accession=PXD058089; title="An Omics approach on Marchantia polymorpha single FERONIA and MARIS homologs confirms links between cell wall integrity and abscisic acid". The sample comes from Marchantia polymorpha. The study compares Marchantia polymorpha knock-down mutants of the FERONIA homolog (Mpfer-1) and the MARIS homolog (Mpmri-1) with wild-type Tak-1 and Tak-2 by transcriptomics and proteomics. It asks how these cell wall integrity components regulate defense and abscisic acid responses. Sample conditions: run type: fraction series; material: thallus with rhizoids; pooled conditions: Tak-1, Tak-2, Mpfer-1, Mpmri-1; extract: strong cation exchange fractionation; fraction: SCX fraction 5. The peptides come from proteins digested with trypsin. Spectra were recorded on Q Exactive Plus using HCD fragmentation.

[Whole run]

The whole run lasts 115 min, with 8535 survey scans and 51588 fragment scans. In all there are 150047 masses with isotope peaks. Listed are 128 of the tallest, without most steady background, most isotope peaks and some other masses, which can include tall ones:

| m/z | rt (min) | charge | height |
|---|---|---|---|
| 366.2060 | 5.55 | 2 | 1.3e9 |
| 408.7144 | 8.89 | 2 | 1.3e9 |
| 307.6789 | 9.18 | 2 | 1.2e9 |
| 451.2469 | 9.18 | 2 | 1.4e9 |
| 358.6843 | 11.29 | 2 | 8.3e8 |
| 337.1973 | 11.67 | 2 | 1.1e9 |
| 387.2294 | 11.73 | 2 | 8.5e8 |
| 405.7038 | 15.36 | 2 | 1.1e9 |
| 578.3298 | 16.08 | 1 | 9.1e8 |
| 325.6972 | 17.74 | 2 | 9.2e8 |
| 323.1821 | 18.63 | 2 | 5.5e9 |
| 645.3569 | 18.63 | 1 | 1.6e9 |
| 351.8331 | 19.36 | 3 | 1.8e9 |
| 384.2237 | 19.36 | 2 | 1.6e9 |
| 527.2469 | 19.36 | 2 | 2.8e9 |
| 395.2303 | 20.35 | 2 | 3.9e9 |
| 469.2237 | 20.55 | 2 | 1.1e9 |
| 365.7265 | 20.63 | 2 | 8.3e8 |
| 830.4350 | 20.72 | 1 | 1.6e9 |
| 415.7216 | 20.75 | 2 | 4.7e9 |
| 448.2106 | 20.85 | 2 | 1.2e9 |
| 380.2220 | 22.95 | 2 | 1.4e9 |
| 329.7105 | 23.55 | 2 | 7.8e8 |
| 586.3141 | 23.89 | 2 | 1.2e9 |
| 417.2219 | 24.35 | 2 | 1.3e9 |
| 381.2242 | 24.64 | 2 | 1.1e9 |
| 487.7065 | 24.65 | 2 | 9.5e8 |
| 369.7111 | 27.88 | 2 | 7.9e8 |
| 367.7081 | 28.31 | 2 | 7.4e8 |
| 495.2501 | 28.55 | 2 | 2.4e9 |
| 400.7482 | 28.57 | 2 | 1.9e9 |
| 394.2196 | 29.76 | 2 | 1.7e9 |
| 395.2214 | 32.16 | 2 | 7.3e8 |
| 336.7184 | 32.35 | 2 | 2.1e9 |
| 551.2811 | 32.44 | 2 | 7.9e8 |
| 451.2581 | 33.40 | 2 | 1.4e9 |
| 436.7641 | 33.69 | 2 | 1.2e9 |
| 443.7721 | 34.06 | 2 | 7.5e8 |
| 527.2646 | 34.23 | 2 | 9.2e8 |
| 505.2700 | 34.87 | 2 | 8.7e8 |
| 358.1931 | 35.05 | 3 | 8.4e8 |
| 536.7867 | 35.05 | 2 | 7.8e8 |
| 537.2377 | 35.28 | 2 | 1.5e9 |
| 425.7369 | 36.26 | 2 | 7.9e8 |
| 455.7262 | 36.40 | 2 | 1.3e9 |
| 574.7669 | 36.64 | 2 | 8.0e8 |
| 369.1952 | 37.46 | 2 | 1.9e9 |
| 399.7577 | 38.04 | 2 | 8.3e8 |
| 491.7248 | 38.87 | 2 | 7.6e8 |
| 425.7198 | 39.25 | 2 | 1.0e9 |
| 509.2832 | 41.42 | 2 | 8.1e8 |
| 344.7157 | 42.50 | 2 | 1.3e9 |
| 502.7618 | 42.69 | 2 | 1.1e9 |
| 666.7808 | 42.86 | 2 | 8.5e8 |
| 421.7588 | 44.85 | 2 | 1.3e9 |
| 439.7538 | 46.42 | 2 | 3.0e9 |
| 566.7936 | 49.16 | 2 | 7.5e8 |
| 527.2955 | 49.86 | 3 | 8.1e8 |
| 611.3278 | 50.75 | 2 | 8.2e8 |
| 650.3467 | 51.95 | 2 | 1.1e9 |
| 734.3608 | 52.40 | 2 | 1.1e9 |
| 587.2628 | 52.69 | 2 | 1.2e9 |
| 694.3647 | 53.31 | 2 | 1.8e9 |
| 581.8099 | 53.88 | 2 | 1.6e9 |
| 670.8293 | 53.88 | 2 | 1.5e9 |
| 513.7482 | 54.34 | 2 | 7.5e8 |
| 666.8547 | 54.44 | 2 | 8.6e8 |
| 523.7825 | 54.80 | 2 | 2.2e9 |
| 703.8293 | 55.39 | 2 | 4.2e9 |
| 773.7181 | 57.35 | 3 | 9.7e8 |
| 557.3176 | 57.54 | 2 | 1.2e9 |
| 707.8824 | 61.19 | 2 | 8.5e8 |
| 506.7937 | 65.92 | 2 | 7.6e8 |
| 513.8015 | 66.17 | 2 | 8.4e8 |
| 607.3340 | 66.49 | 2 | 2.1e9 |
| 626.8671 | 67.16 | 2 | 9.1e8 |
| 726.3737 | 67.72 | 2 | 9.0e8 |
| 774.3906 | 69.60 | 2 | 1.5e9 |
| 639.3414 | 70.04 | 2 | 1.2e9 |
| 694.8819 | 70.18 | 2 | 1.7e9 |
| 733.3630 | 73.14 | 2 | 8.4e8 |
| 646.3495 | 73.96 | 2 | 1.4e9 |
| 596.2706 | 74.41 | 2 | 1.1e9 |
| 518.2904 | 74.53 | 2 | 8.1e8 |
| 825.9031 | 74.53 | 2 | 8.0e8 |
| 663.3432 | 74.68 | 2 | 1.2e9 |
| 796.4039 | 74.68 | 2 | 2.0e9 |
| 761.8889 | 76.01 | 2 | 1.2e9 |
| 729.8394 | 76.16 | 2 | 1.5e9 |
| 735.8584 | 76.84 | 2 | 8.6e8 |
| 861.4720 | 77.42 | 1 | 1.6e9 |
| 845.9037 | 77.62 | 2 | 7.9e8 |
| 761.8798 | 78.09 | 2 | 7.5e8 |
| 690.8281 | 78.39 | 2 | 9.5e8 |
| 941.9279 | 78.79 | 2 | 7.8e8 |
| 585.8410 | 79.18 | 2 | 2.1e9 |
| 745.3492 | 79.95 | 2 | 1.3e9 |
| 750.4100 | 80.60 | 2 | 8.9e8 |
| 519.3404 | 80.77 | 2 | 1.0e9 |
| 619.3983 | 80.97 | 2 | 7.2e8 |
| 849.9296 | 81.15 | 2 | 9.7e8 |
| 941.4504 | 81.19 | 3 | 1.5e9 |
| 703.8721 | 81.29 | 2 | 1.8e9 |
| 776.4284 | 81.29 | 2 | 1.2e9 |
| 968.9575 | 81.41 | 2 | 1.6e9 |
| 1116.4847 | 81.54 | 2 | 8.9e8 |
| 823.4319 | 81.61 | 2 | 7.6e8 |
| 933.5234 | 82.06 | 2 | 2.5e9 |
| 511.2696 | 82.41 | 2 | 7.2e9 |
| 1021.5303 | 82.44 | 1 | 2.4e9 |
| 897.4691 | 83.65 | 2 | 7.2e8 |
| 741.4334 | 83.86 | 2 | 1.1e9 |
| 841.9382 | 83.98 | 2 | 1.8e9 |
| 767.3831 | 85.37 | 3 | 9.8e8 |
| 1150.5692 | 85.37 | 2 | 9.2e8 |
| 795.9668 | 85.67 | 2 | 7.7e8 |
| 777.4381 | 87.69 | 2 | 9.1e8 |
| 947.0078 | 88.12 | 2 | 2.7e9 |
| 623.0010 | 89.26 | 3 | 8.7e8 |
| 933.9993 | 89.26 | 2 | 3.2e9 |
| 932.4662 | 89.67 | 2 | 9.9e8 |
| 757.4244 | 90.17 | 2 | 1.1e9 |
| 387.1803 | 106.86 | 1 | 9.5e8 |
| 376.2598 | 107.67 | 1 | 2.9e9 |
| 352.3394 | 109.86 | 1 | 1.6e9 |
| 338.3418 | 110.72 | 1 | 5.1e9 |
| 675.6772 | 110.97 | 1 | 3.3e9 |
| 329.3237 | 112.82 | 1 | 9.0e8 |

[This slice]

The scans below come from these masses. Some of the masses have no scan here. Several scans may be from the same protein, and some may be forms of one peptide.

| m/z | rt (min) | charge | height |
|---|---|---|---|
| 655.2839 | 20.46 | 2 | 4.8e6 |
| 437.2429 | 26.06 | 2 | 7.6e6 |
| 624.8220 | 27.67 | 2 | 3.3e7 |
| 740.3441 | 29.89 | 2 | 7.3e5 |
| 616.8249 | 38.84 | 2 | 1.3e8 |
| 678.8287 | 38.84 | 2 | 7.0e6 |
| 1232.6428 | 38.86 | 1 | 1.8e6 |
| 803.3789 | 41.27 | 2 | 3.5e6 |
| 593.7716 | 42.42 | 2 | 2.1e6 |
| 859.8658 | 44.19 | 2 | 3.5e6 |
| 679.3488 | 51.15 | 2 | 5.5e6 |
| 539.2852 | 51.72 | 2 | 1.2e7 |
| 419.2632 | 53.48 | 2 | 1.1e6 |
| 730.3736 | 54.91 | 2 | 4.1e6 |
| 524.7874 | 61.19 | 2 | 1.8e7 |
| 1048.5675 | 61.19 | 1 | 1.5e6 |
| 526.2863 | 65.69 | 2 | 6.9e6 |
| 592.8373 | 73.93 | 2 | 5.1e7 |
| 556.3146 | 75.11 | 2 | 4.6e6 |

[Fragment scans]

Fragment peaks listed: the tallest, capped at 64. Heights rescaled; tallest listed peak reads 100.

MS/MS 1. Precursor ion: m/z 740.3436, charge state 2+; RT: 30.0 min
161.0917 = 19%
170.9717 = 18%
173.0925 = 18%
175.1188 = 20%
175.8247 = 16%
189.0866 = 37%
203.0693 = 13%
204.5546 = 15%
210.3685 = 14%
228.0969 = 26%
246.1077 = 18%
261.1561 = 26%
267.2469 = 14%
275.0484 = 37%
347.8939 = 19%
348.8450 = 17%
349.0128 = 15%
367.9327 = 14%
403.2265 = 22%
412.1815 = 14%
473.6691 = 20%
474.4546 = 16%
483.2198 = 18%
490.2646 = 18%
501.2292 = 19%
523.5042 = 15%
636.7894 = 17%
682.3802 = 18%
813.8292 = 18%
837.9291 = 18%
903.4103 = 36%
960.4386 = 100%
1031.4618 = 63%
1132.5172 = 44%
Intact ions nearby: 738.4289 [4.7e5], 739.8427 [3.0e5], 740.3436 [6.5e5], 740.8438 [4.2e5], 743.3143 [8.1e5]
Labelled peaks: y2 = 261.1561 | y4 = 403.2265 | y5 = 490.2646 | y8 = 903.4103 | y9 = 960.4386 | y10 = 1031.4618 | y11 = 1132.5172 | b2 = 189.0866 | b3 = 246.1077 | y13-H2O²⁺ = 636.7894 | b3-H2O = 228.0969 | b6-H2O = 501.2292 | a2 = 161.0917 | int. TA = 173.0925
Possible identities:
* TSGTTAGYSYSAANK selected as M+1: secure
Source protein: Cytochrome c domain-containing protein (AXG93_2145s1980, A0A176VYK9)

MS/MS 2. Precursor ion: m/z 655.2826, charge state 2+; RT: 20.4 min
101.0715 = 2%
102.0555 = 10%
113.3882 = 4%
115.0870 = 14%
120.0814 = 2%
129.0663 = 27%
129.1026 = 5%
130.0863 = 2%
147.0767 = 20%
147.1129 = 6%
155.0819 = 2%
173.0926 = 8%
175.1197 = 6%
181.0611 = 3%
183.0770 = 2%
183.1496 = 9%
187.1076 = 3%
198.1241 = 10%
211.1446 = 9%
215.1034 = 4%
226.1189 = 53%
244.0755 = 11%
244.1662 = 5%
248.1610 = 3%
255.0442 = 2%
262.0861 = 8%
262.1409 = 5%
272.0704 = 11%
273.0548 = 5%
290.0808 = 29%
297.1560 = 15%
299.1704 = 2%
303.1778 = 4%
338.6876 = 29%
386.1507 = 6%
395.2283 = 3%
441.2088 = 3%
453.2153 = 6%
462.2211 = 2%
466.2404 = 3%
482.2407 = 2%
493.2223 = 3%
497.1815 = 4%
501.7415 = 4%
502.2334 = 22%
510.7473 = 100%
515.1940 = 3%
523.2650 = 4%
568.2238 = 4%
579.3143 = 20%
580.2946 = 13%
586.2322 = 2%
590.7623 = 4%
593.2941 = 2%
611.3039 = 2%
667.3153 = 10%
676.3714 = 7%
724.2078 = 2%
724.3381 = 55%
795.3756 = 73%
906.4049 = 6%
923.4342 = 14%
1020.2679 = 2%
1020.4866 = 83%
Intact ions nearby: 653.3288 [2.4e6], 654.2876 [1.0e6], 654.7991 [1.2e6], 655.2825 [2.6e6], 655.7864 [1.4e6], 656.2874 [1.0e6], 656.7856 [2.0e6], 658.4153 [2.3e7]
Labelled peaks: y1 = 175.1197 | y3 = 303.1778 | y4 = 466.2404 | y5 = 523.2650 | y7 = 667.3153 | y8 = 724.3381 | y9 = 795.3756 | y10 = 923.4342 | y10²⁺ = 462.2211 | y11 = 1020.4866 | y11²⁺ = 510.7473 | y12²⁺ = 590.7623 | b2 = 290.0808 | b4 = 515.1940 | b5 = 586.2322 | y10-NH3 = 906.4049 | y10-H2O²⁺ = 453.2153 | y11-H2O²⁺ = 501.7415 | y11-NH3²⁺ = 502.2334 | b2-H2O = 272.0704 | b4-H2O = 497.1815 | b5-H2O = 568.2238 | a1 = 102.0555 | a2 = 262.0861 | int. AG = 129.0663 | int. PQ-CO = 198.1241 | int. PQ = 226.1189 | int. PQA = 297.1560 | int. C(+57.02)PQ = 386.1507 | int. PQAGS = 441.2088 | immonium Q = 101.0715
Possible identities:
* EC(+57.02)PQAGSGGYGAR: secure
Source protein: CCHC-type domain-containing protein (Mp_1g02250, A0AAF6AKN3)

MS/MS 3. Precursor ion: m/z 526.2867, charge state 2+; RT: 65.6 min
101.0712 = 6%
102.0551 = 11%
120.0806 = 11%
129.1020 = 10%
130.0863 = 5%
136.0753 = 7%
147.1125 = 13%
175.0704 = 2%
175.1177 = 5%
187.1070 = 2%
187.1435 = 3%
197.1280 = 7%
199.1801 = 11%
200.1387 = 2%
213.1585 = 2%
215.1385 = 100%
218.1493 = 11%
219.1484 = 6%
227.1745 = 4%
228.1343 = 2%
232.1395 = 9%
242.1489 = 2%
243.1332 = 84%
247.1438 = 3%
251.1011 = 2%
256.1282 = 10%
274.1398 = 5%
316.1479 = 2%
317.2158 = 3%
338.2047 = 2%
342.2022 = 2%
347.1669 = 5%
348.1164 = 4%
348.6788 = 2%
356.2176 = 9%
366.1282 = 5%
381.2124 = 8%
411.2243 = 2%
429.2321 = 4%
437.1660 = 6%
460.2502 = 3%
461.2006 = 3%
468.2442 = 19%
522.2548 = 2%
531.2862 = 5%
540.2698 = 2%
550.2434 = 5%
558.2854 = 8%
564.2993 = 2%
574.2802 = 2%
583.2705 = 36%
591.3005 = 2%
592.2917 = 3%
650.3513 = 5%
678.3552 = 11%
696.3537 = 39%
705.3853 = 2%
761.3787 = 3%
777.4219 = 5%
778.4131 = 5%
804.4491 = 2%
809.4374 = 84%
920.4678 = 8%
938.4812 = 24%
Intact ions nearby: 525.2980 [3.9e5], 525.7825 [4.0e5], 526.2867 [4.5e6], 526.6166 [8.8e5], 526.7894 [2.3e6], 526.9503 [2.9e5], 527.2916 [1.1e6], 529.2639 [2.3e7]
Labelled peaks: y1 = 147.1125 | y2 = 218.1493 | y3 = 381.2124 | y4 = 468.2442 | y5 = 583.2705 | y6 = 696.3537 | y6²⁺ = 348.6788 | y7 = 809.4374 | y8 = 938.4812 | b2 = 243.1332 | b3 = 356.2176 | y1-H2O = 129.1020 | y1-NH3 = 130.0863 | y2-H2O = 200.1387 | y8-H2O = 920.4678 | b3-H2O = 338.2047 | a2 = 215.1385 | int. LI-CO = 199.1801 | int. LI = 227.1745 | int. SY = 251.1011 | int. IDS = 316.1479 | int. LID = 342.2022 | int. DSY-H2O = 348.1164 | int. DSY = 366.1282 | int. LIDS = 429.2321 | int. DSYA = 437.1660 | immonium E = 102.0551 | immonium Y = 136.0753
Possible identities:
* LELIDSYAK: secure
Source protein: Uncharacterized protein (AXG93_1913s1460, A0A176WJK4)

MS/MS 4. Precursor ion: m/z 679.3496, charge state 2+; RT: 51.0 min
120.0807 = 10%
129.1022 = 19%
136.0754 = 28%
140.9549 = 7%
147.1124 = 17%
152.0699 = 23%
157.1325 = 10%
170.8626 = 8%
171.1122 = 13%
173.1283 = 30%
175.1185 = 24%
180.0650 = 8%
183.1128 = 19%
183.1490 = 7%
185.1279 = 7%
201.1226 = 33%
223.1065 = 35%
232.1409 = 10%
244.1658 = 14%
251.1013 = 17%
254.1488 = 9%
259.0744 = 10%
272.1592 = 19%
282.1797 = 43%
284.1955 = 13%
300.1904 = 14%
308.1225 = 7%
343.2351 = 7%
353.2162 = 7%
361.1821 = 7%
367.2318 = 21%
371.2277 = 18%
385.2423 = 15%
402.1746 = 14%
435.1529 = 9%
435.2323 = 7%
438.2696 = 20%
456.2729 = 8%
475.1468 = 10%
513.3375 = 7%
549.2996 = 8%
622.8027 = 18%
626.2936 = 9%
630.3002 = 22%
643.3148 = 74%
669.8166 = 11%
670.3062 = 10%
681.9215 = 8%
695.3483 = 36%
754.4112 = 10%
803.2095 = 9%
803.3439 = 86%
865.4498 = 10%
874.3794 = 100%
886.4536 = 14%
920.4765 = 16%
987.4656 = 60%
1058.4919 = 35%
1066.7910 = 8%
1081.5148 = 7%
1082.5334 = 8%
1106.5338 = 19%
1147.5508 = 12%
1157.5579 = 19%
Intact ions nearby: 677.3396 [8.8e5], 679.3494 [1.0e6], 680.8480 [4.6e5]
Labelled peaks: y1 = 175.1185 | y2 = 232.1409 | y3 = 361.1821 | y6 = 643.3148 | y7 = 803.3439 | y7²⁺ = 402.1746 | y8 = 874.3794 | y9 = 987.4656 | y10 = 1058.4919 | b2 = 201.1226 | b3 = 300.1904 | b4 = 371.2277 | y6-NH3 = 626.2936 | b2-H2O = 183.1128 | b3-H2O = 282.1797 | b4-H2O = 353.2162 | b9-H2O = 865.4498 | a2 = 173.1283 | a4 = 343.2351 | int. AL-CO = 157.1325 | int. VA = 171.1122 | int. AL = 185.1279 | int. TVA-H2O = 254.1488 | int. TVA = 272.1592 | int. VAL = 284.1955 | int. TVAL = 385.2423
Possible identities:
* VTVALAC(+57.02)PANEGR: secure
Source protein: Uncharacterized protein (AXG93_1913s1460, A0A176WJK4)

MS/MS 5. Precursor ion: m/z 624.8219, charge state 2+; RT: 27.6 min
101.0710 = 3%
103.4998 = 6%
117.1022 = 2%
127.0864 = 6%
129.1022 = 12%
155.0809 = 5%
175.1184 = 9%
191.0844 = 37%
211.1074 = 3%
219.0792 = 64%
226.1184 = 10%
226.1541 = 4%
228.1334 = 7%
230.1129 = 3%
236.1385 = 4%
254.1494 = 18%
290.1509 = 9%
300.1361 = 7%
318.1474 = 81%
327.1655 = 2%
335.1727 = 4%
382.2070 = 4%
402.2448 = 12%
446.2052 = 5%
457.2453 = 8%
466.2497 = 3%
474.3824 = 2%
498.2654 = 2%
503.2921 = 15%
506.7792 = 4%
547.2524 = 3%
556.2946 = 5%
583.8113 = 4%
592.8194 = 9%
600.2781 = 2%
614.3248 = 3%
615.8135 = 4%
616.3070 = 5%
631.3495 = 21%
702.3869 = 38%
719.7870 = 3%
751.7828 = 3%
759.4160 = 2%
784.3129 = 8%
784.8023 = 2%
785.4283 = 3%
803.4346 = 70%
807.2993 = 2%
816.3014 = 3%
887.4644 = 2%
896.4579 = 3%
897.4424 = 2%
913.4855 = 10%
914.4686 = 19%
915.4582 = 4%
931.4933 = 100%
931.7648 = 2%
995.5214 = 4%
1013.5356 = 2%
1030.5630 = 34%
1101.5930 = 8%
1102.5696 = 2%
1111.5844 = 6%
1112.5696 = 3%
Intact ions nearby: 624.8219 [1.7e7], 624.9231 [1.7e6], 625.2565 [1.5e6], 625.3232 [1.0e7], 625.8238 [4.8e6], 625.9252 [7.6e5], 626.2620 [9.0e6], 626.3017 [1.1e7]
Labelled peaks: y1 = 175.1184 | y4 = 402.2448 | y5 = 503.2921 | y6 = 631.3495 | y7 = 702.3869 | y8 = 803.4346 | y9 = 931.4933 | y9²⁺ = 466.2497 | y10 = 1030.5630 | y11 = 1101.5930 | b2 = 219.0792 | b3 = 318.1474 | b4 = 446.2052 | b5 = 547.2524 | y6-NH3 = 614.3248 | y8-H2O = 785.4283 | y9-H2O = 913.4855 | y9-NH3 = 914.4686 | y9-H2O²⁺ = 457.2453 | y10-NH3 = 1013.5356 | y10-H2O²⁺ = 506.7792 | b2-CH4SO = 155.0809 | b3-CH4SO = 254.1494 | b3-H2O = 300.1361 | b4-CH4SO = 382.2070 | b6-H2O = 600.2781 | b10-CH4SO = 897.4424 | a2 = 191.0844 | a3 = 290.1509 | parent-CH4SO²⁺ = 592.8194 | parent-H2O²⁺ = 615.8135 | parent-NH3²⁺ = 616.3070 | int. VQ = 228.1334 | int. QT = 230.1129 | immonium Q = 101.0710
Possible identities:
* M(+15.99)AVQTAQTGGLR: secure
Source protein: CCHC-type domain-containing protein (Mp_1g02250, A0AAF6AKN3)

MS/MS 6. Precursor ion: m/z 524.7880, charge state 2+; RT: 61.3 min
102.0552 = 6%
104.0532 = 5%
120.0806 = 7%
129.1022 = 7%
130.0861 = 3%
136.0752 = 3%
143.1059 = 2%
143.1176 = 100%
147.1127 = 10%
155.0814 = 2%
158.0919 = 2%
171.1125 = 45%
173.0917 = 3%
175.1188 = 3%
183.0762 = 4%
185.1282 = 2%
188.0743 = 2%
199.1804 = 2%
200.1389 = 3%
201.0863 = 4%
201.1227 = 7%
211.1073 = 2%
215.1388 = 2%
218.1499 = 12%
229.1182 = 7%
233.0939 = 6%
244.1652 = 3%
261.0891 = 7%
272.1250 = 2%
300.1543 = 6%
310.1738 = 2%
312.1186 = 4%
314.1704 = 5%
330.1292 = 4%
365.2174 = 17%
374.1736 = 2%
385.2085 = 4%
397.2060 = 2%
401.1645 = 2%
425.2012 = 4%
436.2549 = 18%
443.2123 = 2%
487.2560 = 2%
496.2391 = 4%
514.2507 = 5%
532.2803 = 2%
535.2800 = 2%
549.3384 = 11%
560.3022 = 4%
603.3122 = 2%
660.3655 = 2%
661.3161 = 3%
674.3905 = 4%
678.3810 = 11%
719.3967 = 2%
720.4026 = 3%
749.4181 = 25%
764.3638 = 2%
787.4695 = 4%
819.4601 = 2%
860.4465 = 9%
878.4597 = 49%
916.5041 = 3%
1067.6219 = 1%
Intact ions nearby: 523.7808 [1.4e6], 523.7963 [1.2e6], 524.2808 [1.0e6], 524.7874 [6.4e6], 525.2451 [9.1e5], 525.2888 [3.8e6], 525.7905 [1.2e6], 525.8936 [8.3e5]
Labelled peaks: y1 = 147.1127 | y2 = 218.1499 | y3 = 365.2174 | y4 = 436.2549 | y5 = 549.3384 | y6 = 678.3810 | y7 = 749.4181 | y8 = 878.4597 | b2 = 171.1125 | b3 = 300.1543 | y1-H2O = 129.1022 | y1-NH3 = 130.0861 | y2-H2O = 200.1389 | y2-NH3 = 201.1227 | y6-H2O = 660.3655 | y8-H2O = 860.4465 | a2 = 143.1176 | int. EA-CO = 173.0917 | int. EA-H2O = 183.0762 | int. LA = 185.1282 | int. EA = 201.0863 | int. VE-H2O = 211.1073 | int. VE = 229.1182 | int. EAE-H2O = 312.1186 | int. AEL = 314.1704 | int. EAE = 330.1292 | int. AELA = 385.2085 | int. EAEL = 443.2123 | immonium E = 102.0552 | immonium F = 120.0806
Possible identities:
* AVEAELAFAK: secure
Source protein: CCHC-type domain-containing protein (Mp_1g02250, A0AAF6AKN3)

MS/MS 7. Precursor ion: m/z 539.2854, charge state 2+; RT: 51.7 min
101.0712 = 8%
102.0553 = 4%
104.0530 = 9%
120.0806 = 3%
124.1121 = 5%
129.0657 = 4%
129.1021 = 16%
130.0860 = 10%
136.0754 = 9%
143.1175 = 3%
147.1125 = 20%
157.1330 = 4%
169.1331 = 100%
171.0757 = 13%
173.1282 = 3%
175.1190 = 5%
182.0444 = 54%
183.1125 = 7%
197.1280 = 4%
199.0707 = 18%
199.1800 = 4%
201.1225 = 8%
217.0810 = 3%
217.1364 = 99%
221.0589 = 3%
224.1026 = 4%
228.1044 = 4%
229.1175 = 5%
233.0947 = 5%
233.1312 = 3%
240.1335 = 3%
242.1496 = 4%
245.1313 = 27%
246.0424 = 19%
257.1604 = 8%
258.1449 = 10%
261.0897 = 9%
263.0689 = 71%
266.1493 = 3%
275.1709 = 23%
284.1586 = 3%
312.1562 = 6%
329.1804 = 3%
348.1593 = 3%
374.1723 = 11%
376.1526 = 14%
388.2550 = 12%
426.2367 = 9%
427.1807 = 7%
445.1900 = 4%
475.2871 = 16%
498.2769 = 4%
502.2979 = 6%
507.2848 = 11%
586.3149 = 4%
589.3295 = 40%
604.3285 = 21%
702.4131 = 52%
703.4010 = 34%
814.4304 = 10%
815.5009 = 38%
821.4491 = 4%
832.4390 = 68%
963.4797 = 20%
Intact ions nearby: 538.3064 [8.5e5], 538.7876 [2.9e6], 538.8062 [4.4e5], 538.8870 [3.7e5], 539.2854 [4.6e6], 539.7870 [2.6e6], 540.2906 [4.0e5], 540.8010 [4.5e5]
Labelled peaks: y1 = 147.1125 | y2 = 275.1709 | y3 = 388.2550 | y4 = 475.2871 | y5 = 604.3285 | y6 = 703.4010 | y7 = 832.4390 | y8 = 963.4797 | b2 = 245.1313 | b3 = 374.1723 | y1-H2O = 129.1021 | y1-NH3 = 130.0860 | y2-H2O = 257.1604 | y2-NH3 = 258.1449 | y5-H2O = 586.3149 | y7-H2O = 814.4304 | a2 = 217.1364 | int. SLQ = 329.1804 | int. EVES = 445.1900 | immonium Q = 101.0712 | immonium E = 102.0553 | immonium M = 104.0530
Possible identities:
* LMEVESLQK selected as M+1: probable
Source protein: Uncharacterized protein (AXG93_1913s1460, A0A176WJK4)

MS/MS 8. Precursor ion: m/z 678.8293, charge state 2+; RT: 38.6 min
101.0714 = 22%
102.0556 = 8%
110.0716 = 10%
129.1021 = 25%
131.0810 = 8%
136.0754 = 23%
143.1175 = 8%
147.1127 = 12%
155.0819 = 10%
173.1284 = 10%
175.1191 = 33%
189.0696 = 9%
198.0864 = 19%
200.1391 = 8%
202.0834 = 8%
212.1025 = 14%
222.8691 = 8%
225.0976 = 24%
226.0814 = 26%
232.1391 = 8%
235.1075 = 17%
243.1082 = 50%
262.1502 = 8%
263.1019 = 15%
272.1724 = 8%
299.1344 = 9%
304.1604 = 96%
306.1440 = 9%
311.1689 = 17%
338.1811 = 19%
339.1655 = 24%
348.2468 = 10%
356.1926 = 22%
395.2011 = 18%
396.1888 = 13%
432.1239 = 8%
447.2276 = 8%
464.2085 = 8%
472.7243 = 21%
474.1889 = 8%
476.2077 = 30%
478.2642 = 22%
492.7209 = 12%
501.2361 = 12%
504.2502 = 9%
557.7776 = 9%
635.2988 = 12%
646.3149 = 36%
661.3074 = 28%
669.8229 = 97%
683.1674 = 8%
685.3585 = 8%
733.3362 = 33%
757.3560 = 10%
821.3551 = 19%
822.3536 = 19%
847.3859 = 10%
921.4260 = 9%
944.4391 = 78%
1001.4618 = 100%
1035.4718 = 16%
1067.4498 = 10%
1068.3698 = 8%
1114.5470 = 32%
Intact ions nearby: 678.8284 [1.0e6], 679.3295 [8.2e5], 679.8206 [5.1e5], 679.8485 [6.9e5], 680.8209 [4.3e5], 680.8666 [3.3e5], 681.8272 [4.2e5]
Labelled peaks: y1 = 175.1191 | y2 = 304.1604 | y4 = 476.2077 | y6 = 646.3149 | y8 = 847.3859 | y9 = 944.4391 | y9²⁺ = 472.7243 | y10 = 1001.4618 | y10²⁺ = 501.2361 | y11 = 1114.5470 | y11²⁺ = 557.7776 | b2 = 243.1082 | b3 = 356.1926 | y9-NH3²⁺ = 464.2085 | y10-NH3²⁺ = 492.7209 | b2-H2O = 225.0976 | b2-NH3 = 226.0814 | b3-H2O = 338.1811 | b3-NH3 = 339.1655 | b4-H2O = 395.2011 | b4-NH3 = 396.1888 | a1 = 101.0714 | parent-H2O²⁺ = 669.8229 | int. GP = 155.0819 | int. NS = 202.0834 | int. PN = 212.1025 | int. PNS = 299.1344 | immonium E = 102.0556
Possible identities:
* QNLGPNSGLGDER: secure
Source protein: Uncharacterized protein (AXG93_1913s1460, A0A176WJK4)

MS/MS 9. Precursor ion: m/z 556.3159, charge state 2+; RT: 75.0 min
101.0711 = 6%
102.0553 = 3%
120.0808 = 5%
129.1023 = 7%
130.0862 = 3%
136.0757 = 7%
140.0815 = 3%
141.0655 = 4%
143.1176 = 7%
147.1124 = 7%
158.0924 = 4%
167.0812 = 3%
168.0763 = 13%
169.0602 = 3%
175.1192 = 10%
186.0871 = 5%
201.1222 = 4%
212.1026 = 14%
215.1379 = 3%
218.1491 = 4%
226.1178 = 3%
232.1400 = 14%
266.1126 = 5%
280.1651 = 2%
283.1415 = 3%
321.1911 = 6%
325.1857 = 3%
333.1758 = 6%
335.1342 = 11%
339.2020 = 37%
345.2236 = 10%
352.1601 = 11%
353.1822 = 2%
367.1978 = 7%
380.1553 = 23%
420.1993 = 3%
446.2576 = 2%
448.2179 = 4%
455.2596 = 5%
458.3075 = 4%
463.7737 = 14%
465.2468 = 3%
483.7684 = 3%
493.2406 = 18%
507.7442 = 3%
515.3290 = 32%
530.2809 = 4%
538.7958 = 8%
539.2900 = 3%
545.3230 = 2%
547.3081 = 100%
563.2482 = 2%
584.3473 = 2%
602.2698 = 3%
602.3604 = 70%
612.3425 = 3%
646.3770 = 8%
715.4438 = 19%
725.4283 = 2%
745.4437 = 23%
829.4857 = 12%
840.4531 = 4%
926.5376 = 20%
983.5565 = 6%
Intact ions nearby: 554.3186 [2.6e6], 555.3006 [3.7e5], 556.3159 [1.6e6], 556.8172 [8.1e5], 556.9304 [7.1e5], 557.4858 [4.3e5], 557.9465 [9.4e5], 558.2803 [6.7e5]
Labelled peaks: y1 = 175.1192 | y2 = 232.1400 | y3 = 345.2236 | y4 = 458.3075 | y5 = 515.3290 | y6 = 602.3604 | y7 = 715.4438 | y8 = 829.4857 | y9 = 926.5376 | y9²⁺ = 463.7737 | y10 = 983.5565 | b2 = 186.0871 | b3 = 283.1415 | y6-H2O = 584.3473 | y9-NH3²⁺ = 455.2596 | y10-NH3²⁺ = 483.7684 | b2-H2O = 168.0763 | b2-NH3 = 169.0602 | b3-NH3 = 266.1126 | b4-NH3 = 380.1553 | b5-NH3 = 493.2406 | a1 = 101.0711 | a2 = 158.0924 | parent-H2O²⁺ = 547.3081 | int. LS = 201.1222 | int. PN = 212.1026 | int. PNL = 325.1857
Possible identities:
* QGPNLSGLLGR: secure
Source protein: Cytochrome c domain-containing protein (AXG93_2145s1980, A0A176VYK9)

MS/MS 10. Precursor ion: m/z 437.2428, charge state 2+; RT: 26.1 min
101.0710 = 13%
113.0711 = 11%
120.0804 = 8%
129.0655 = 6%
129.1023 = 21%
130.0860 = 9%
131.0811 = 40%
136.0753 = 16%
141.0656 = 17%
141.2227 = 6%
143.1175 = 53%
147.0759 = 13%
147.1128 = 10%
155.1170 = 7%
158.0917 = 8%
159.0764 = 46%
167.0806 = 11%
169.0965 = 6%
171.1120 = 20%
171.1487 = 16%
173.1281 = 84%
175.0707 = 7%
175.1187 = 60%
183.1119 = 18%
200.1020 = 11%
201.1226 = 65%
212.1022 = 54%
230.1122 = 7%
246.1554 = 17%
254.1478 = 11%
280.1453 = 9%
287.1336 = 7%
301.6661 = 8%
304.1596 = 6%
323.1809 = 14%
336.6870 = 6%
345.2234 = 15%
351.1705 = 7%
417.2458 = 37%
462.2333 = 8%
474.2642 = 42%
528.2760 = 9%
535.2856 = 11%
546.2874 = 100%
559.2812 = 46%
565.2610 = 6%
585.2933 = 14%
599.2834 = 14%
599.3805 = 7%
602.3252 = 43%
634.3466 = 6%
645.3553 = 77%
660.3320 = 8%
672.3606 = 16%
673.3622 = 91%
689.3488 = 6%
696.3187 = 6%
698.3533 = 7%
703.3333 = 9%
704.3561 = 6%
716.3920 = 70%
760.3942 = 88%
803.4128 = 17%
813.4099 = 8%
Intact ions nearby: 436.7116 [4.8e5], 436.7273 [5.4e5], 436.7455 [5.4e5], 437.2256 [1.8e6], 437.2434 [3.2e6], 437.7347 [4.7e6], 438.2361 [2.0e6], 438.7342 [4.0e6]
Labelled peaks: y1 = 175.1187 | y2 = 246.1554 | y3 = 345.2234 | y4 = 474.2642 | y5 = 602.3252 | y5²⁺ = 301.6661 | y6 = 673.3622 | y7 = 760.3942 | b2 = 201.1226 | y1-NH3 = 158.0917 | y5-NH3 = 585.2933 | b2-H2O = 183.1119 | b3-H2O = 254.1478 | a2 = 173.1281 | int. SAQ = 287.1336 | immonium Q = 101.0710
Possible identities:
* LSAQEVAR: secure
Source protein: NADP-dependent oxidoreductase domain-containing protein (MARPO_0028s0033, A0A2R6X9C5)
Likely interfering peptide: ASAVEIER/2 at m/z 437.73, with b2 = 159.0764 | b3 = 230.1122 | y2 = 304.1596 | y3 = 417.2458 | y4 = 546.2874 | y5 = 645.3553 | y6 = 716.3920

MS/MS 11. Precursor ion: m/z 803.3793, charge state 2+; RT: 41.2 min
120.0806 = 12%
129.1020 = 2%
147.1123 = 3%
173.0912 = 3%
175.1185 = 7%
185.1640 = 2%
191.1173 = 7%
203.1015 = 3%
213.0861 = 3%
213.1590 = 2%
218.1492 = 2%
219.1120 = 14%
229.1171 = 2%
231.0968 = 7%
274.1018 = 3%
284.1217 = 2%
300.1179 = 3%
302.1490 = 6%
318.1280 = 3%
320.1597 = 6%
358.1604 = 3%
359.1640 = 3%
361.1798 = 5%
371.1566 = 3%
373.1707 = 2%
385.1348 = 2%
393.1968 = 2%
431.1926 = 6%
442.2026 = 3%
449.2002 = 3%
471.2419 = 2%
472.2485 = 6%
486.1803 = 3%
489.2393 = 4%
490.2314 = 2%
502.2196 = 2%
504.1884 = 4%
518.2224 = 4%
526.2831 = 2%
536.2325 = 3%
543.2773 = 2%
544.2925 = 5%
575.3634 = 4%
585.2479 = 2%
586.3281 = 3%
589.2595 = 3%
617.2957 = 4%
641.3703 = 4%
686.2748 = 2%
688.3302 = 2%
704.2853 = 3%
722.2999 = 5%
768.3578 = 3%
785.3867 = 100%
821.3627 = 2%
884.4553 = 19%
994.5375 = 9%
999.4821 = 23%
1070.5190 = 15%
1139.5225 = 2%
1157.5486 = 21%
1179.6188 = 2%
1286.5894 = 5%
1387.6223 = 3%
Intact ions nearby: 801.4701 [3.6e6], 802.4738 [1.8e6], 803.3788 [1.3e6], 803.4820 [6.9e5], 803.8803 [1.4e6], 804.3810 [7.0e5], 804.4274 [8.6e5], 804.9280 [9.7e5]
Labelled peaks: y1 = 175.1185 | y3 = 361.1798 | y4 = 489.2393 | y5 = 617.2957 | y6 = 688.3302 | y7 = 785.3867 | y7²⁺ = 393.1968 | y8 = 884.4553 | y9 = 999.4821 | y10 = 1070.5190 | y11 = 1157.5486 | y12 = 1286.5894 | b2 = 219.1120 | b3 = 320.1597 | b4 = 449.2002 | b5 = 536.2325 | b7 = 722.2999 | b8 = 821.3627 | y7-NH3 = 768.3578 | b3-H2O = 302.1490 | b4-H2O = 431.1926 | b5-H2O = 518.2224 | b6-H2O = 589.2595 | b7-H2O = 704.2853 | a2 = 191.1173 | int. AT = 173.0912 | int. TE-CO = 203.1015 | int. TE-H2O = 213.0861 | int. TE = 231.0968 | int. SAD = 274.1018 | int. TES-H2O = 300.1179 | int. TES = 318.1280 | int. SADV = 373.1707 | immonium F = 120.0806
Possible identities:
* FATESADVPAQQGER: secure
Source protein: Uncharacterized protein (AXG93_1913s1460, A0A176WJK4)

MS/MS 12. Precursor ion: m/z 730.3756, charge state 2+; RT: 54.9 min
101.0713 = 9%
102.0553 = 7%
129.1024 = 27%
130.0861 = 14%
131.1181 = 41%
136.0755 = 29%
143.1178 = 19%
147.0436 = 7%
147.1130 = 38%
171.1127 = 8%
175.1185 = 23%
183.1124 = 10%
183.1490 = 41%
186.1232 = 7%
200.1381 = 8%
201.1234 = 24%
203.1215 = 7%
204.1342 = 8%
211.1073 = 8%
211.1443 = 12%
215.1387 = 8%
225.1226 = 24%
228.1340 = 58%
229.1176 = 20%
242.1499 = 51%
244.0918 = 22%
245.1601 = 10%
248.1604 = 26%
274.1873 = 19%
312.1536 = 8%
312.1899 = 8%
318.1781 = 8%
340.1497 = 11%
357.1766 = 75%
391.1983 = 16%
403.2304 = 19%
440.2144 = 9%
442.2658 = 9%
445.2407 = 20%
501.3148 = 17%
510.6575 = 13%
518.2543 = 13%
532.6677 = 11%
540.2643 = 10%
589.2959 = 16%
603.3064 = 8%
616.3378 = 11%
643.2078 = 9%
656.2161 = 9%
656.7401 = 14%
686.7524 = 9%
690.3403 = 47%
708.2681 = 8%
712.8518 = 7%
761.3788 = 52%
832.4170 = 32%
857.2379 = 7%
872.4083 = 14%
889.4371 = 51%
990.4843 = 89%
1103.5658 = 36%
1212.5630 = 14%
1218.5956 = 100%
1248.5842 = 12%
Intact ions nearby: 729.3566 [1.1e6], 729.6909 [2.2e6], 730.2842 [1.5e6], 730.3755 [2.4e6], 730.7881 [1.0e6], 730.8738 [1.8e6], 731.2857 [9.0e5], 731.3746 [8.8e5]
Labelled peaks: y1 = 175.1185 | y2 = 274.1873 | y3 = 403.2304 | y4 = 518.2543 | y5 = 589.2959 | y6 = 690.3403 | y7 = 761.3788 | y8 = 889.4371 | y9 = 990.4843 | y10 = 1103.5658 | y11 = 1218.5956 | b2 = 242.1499 | b3 = 357.1766 | y8-NH3 = 872.4083 | b2-NH3 = 225.1226 | b3-NH3 = 340.1497 | int. DL-CO = 201.1234 | int. LT = 215.1387 | int. DL = 229.1176 | int. QD = 244.0918 | immonium Q = 101.0713 | immonium E = 102.0553
Possible identities:
* LQDLTQATADEVR: secure
Source protein: Uncharacterized protein (AXG93_1913s1460, A0A176WJK4)

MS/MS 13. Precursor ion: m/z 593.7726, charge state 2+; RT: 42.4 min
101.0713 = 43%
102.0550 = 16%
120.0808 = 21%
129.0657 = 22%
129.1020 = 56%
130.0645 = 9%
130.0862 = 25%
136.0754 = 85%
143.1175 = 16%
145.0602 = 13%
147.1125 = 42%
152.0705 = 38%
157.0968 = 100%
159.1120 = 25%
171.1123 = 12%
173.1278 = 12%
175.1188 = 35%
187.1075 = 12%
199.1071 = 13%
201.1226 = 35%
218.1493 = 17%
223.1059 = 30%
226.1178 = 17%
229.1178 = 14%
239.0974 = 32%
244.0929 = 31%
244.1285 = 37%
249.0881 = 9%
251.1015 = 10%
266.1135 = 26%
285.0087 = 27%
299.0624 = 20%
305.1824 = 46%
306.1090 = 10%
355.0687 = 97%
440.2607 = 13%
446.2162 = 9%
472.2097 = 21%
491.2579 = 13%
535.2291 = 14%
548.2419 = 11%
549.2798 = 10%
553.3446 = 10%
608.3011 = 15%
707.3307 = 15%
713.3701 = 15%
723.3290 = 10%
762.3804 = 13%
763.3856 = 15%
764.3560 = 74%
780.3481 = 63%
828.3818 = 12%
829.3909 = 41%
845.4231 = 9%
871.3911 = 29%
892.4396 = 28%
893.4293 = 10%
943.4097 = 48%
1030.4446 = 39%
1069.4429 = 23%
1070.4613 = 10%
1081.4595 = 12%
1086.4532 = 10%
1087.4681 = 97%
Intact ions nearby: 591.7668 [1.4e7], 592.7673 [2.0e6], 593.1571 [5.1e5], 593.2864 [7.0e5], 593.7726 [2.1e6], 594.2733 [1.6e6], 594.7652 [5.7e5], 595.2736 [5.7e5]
Labelled peaks: y1 = 147.1125 | y2 = 218.1493 | y3 = 305.1824 | y5 = 608.3011 | y6 = 723.3290 | y7 = 780.3481 | y8 = 943.4097 | y8²⁺ = 472.2097 | y9 = 1030.4446 | y10 = 1087.4681 | b2 = 157.0968 | b3 = 244.1285 | y1-NH3 = 130.0862 | y2-NH3 = 201.1226 | y10-H2O²⁺ = 535.2291 | b3-H2O = 226.1178 | a2 = 129.1020 | int. GS = 145.0602 | int. SY-CO = 223.1059 | int. SY = 251.1015 | immonium Y = 136.0754
Possible identities:
* VGSYGDTW(+15.99)SAK: uncertain
Source protein: CCHC-type domain-containing protein (Mp_1g02250, A0AAF6AKN3), if the peptide is right

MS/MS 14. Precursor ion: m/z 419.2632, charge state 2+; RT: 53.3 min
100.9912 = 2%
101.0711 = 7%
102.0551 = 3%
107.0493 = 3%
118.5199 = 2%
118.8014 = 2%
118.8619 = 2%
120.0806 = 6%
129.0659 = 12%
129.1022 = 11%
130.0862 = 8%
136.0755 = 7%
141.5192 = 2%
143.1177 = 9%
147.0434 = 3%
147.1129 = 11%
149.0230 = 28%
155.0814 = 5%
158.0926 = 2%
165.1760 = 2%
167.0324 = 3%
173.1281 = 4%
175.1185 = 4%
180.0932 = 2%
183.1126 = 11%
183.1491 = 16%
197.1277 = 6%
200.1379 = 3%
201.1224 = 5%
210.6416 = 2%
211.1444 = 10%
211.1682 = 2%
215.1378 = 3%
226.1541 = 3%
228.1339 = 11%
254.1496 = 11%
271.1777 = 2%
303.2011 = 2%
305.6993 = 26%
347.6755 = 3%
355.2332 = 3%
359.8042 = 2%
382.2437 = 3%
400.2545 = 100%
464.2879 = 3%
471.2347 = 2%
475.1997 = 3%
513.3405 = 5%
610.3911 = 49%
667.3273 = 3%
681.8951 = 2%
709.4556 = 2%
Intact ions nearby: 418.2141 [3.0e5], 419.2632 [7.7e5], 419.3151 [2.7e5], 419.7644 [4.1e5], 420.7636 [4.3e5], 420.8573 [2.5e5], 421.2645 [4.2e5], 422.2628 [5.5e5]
Labelled peaks: y1 = 147.1129 | y3 = 303.2011 | y4 = 400.2545 | y5 = 513.3405 | y6 = 610.3911 | y6²⁺ = 305.6993 | y7 = 709.4556 | y7²⁺ = 355.2332 | b2 = 129.0659 | b3 = 228.1339 | y1-H2O = 129.1022 | y1-NH3 = 130.0862 | y4-H2O = 382.2437 | a2 = 101.0711 | a3 = 200.1379 | int. PG = 155.0814 | int. PI-CO = 183.1491 | int. VP = 197.1277 | int. PI = 211.1444 | int. PGV = 254.1496 | int. PIPGV = 464.2879
Possible identities:
* GAVPIPGVK: secure
Source protein: NADP-dependent oxidoreductase domain-containing protein (MARPO_0028s0033, A0A2R6X9C5)

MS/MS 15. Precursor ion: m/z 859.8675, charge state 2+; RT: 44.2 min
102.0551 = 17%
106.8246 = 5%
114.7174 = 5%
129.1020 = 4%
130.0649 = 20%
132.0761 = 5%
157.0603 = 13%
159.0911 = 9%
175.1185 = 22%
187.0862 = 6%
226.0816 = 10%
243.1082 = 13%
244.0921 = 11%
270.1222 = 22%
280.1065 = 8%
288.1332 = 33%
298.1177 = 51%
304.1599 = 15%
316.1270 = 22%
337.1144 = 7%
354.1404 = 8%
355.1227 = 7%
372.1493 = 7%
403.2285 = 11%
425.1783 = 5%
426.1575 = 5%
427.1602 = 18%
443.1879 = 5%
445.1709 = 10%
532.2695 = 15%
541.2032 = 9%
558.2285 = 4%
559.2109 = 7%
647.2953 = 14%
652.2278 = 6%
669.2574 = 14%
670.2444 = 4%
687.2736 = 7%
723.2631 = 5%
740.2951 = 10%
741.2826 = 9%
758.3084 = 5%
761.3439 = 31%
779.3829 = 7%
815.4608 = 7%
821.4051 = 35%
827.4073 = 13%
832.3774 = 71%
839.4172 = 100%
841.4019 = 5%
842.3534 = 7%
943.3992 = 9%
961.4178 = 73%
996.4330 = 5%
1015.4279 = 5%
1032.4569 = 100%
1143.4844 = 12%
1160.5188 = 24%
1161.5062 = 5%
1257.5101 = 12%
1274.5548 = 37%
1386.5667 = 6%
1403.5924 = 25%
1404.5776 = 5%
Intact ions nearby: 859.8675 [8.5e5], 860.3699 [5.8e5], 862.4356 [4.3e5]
Labelled peaks: y1 = 175.1185 | y2 = 304.1599 | y3 = 403.2285 | y4 = 532.2695 | y5 = 647.2953 | y6 = 761.3439 | y7 = 832.3774 | y8 = 961.4178 | y9 = 1032.4569 | y10 = 1160.5188 | y11 = 1274.5548 | y12 = 1403.5924 | b2 = 316.1270 | b3 = 445.1709 | b4 = 559.2109 | b5 = 687.2736 | b6 = 758.3084 | y8-H2O = 943.3992 | y9-NH3 = 1015.4279 | y10-NH3 = 1143.4844 | y12-NH3 = 1386.5667 | b2-H2O = 298.1177 | b3-H2O = 427.1602 | b4-H2O = 541.2032 | b5-H2O = 669.2574 | b5-NH3 = 670.2444 | b6-H2O = 740.2951 | b6-NH3 = 741.2826 | a1 = 102.0551 | a2 = 288.1332 | int. EN-H2O = 226.0816 | int. NQ = 243.1082 | int. EN = 244.0921 | int. ENQ-H2O = 354.1404 | int. ENQ = 372.1493 | int. ENQA = 443.1879 | int. WENQ = 558.2285 | immonium W = 159.0911
Possible identities:
* EWENQAEANDEVER: secure
Source protein: Uncharacterized protein (AXG93_1913s1460, A0A176WJK4)

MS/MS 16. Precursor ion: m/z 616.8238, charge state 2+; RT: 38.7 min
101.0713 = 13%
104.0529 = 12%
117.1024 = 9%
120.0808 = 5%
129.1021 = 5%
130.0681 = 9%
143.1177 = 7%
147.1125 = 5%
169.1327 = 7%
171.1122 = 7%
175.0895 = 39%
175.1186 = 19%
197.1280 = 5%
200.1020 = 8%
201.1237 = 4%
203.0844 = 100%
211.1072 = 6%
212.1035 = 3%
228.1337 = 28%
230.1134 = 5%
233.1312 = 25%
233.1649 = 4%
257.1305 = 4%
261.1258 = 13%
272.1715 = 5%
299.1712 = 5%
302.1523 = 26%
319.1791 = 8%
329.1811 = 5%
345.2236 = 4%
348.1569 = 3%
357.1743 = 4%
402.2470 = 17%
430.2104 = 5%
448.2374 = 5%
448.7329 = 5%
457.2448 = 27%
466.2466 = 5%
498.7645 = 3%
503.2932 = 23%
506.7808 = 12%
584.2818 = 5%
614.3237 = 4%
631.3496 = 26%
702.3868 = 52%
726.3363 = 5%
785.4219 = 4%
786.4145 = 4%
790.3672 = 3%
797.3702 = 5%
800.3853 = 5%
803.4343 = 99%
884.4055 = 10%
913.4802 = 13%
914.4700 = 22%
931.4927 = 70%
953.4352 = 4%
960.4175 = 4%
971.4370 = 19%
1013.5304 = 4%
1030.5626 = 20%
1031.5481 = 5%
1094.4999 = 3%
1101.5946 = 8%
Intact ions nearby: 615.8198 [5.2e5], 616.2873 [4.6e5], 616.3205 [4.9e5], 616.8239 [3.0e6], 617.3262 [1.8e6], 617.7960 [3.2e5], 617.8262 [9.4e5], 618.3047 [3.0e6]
Compared with scan 5, this peptide measures about 16.00 Da lighter. Recurring here: scan 5's y5, y6, y7, y8, y9, y9²⁺, y10 and y11. Moved by the same mass: that scan's b2 to 203.0844, b3 to 302.1523, b4 to 430.2104.
Labelled peaks: y1 = 175.1186 | y3 = 345.2236 | y4 = 402.2470 | y5 = 503.2932 | y6 = 631.3496 | y7 = 702.3868 | y8 = 803.4343 | y9 = 931.4927 | y9²⁺ = 466.2466 | y10 = 1030.5626 | y11 = 1101.5946 | b2 = 203.0844 | b3 = 302.1523 | b4 = 430.2104 | y6-NH3 = 614.3237 | y8-H2O = 785.4219 | y8-NH3 = 786.4145 | y9-H2O = 913.4802 | y9-NH3 = 914.4700 | y9-H2O²⁺ = 457.2448 | y10-NH3 = 1013.5304 | y10-H2O²⁺ = 506.7808 | b6-H2O = 584.2818 | a2 = 175.0895 | int. AV-CO = 143.1177 | int. AV = 171.1122 | int. AQ = 200.1020 | int. QT-H2O = 212.1035 | int. VQ = 228.1337 | int. QT = 230.1134 | int. AVQ = 299.1712 | int. VQT = 329.1811 | immonium Q = 101.0713 | immonium M = 104.0529
Possible identities:
* MAVQTAQTGGLR: secure
Source protein: CCHC-type domain-containing protein (Mp_1g02250, A0AAF6AKN3)

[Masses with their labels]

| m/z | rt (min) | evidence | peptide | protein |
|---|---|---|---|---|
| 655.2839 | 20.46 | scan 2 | EC(+57.02)PQAGSGGYGAR | CCHC-type domain-containing protein (A0AAF6AKN3) |
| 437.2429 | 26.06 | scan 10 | LSAQEVAR | NADP-dependent oxidoreductase domain-containing protein (A0A2R6X9C5) |
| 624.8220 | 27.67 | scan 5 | M(+15.99)AVQTAQTGGLR | CCHC-type domain-containing protein (A0AAF6AKN3) |
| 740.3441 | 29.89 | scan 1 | TSGTTAGYSYSAANK selected as M+1 | Cytochrome c domain-containing protein (A0A176VYK9) |
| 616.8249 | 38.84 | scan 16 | MAVQTAQTGGLR | CCHC-type domain-containing protein (A0AAF6AKN3) |
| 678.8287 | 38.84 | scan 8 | QNLGPNSGLGDER | Uncharacterized protein (A0A176WJK4) |
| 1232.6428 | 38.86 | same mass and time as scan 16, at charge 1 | MAVQTAQTGGLR | CCHC-type domain-containing protein (A0AAF6AKN3) |
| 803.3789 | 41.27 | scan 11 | FATESADVPAQQGER | Uncharacterized protein (A0A176WJK4) |
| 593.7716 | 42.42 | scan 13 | VGSYGDTW(+15.99)SAK (uncertain) | CCHC-type domain-containing protein (A0AAF6AKN3), if the peptide is right |
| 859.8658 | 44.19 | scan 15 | EWENQAEANDEVER | Uncharacterized protein (A0A176WJK4) |
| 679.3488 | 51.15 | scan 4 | VTVALAC(+57.02)PANEGR | Uncharacterized protein (A0A176WJK4) |
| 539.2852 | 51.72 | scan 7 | LMEVESLQK selected as M+1 | Uncharacterized protein (A0A176WJK4) |
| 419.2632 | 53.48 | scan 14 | GAVPIPGVK | NADP-dependent oxidoreductase domain-containing protein (A0A2R6X9C5) |
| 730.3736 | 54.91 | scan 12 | LQDLTQATADEVR | Uncharacterized protein (A0A176WJK4) |
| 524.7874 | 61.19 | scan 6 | AVEAELAFAK | CCHC-type domain-containing protein (A0AAF6AKN3) |
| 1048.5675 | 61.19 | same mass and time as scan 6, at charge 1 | AVEAELAFAK | CCHC-type domain-containing protein (A0AAF6AKN3) |
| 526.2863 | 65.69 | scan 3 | LELIDSYAK | Uncharacterized protein (A0A176WJK4) |
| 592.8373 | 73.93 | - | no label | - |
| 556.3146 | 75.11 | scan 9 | QGPNLSGLLGR | Cytochrome c domain-containing protein (A0A176VYK9) |

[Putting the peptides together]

- Scans 1 and 9: 2 peptides of Cytochrome c domain-containing protein (AXG93_2145s1980, A0A176VYK9). These scans cover residues 95-120 of its 171 residues.
- Scans 2, 5, 6 and 16: 3 peptides of CCHC-type domain-containing protein (Mp_1g02250, A0AAF6AKN3). These scans cover residues 85-94, 130-141 and 265-277 of its 350 residues. Scan 13 may belong here too.
- Scans 3, 4, 7, 8, 11, 12 and 15: 7 peptides of Uncharacterized protein (AXG93_1913s1460, A0A176WJK4). These scans cover residues 165-177, 396-423, 549-561, 603-611 and 661-683 of its 693 residues.
- Scans 10 and 14: 2 peptides of NADP-dependent oxidoreductase domain-containing protein (MARPO_0028s0033, A0A2R6X9C5). These scans cover residues 296-304 and 320-327 of its 347 residues.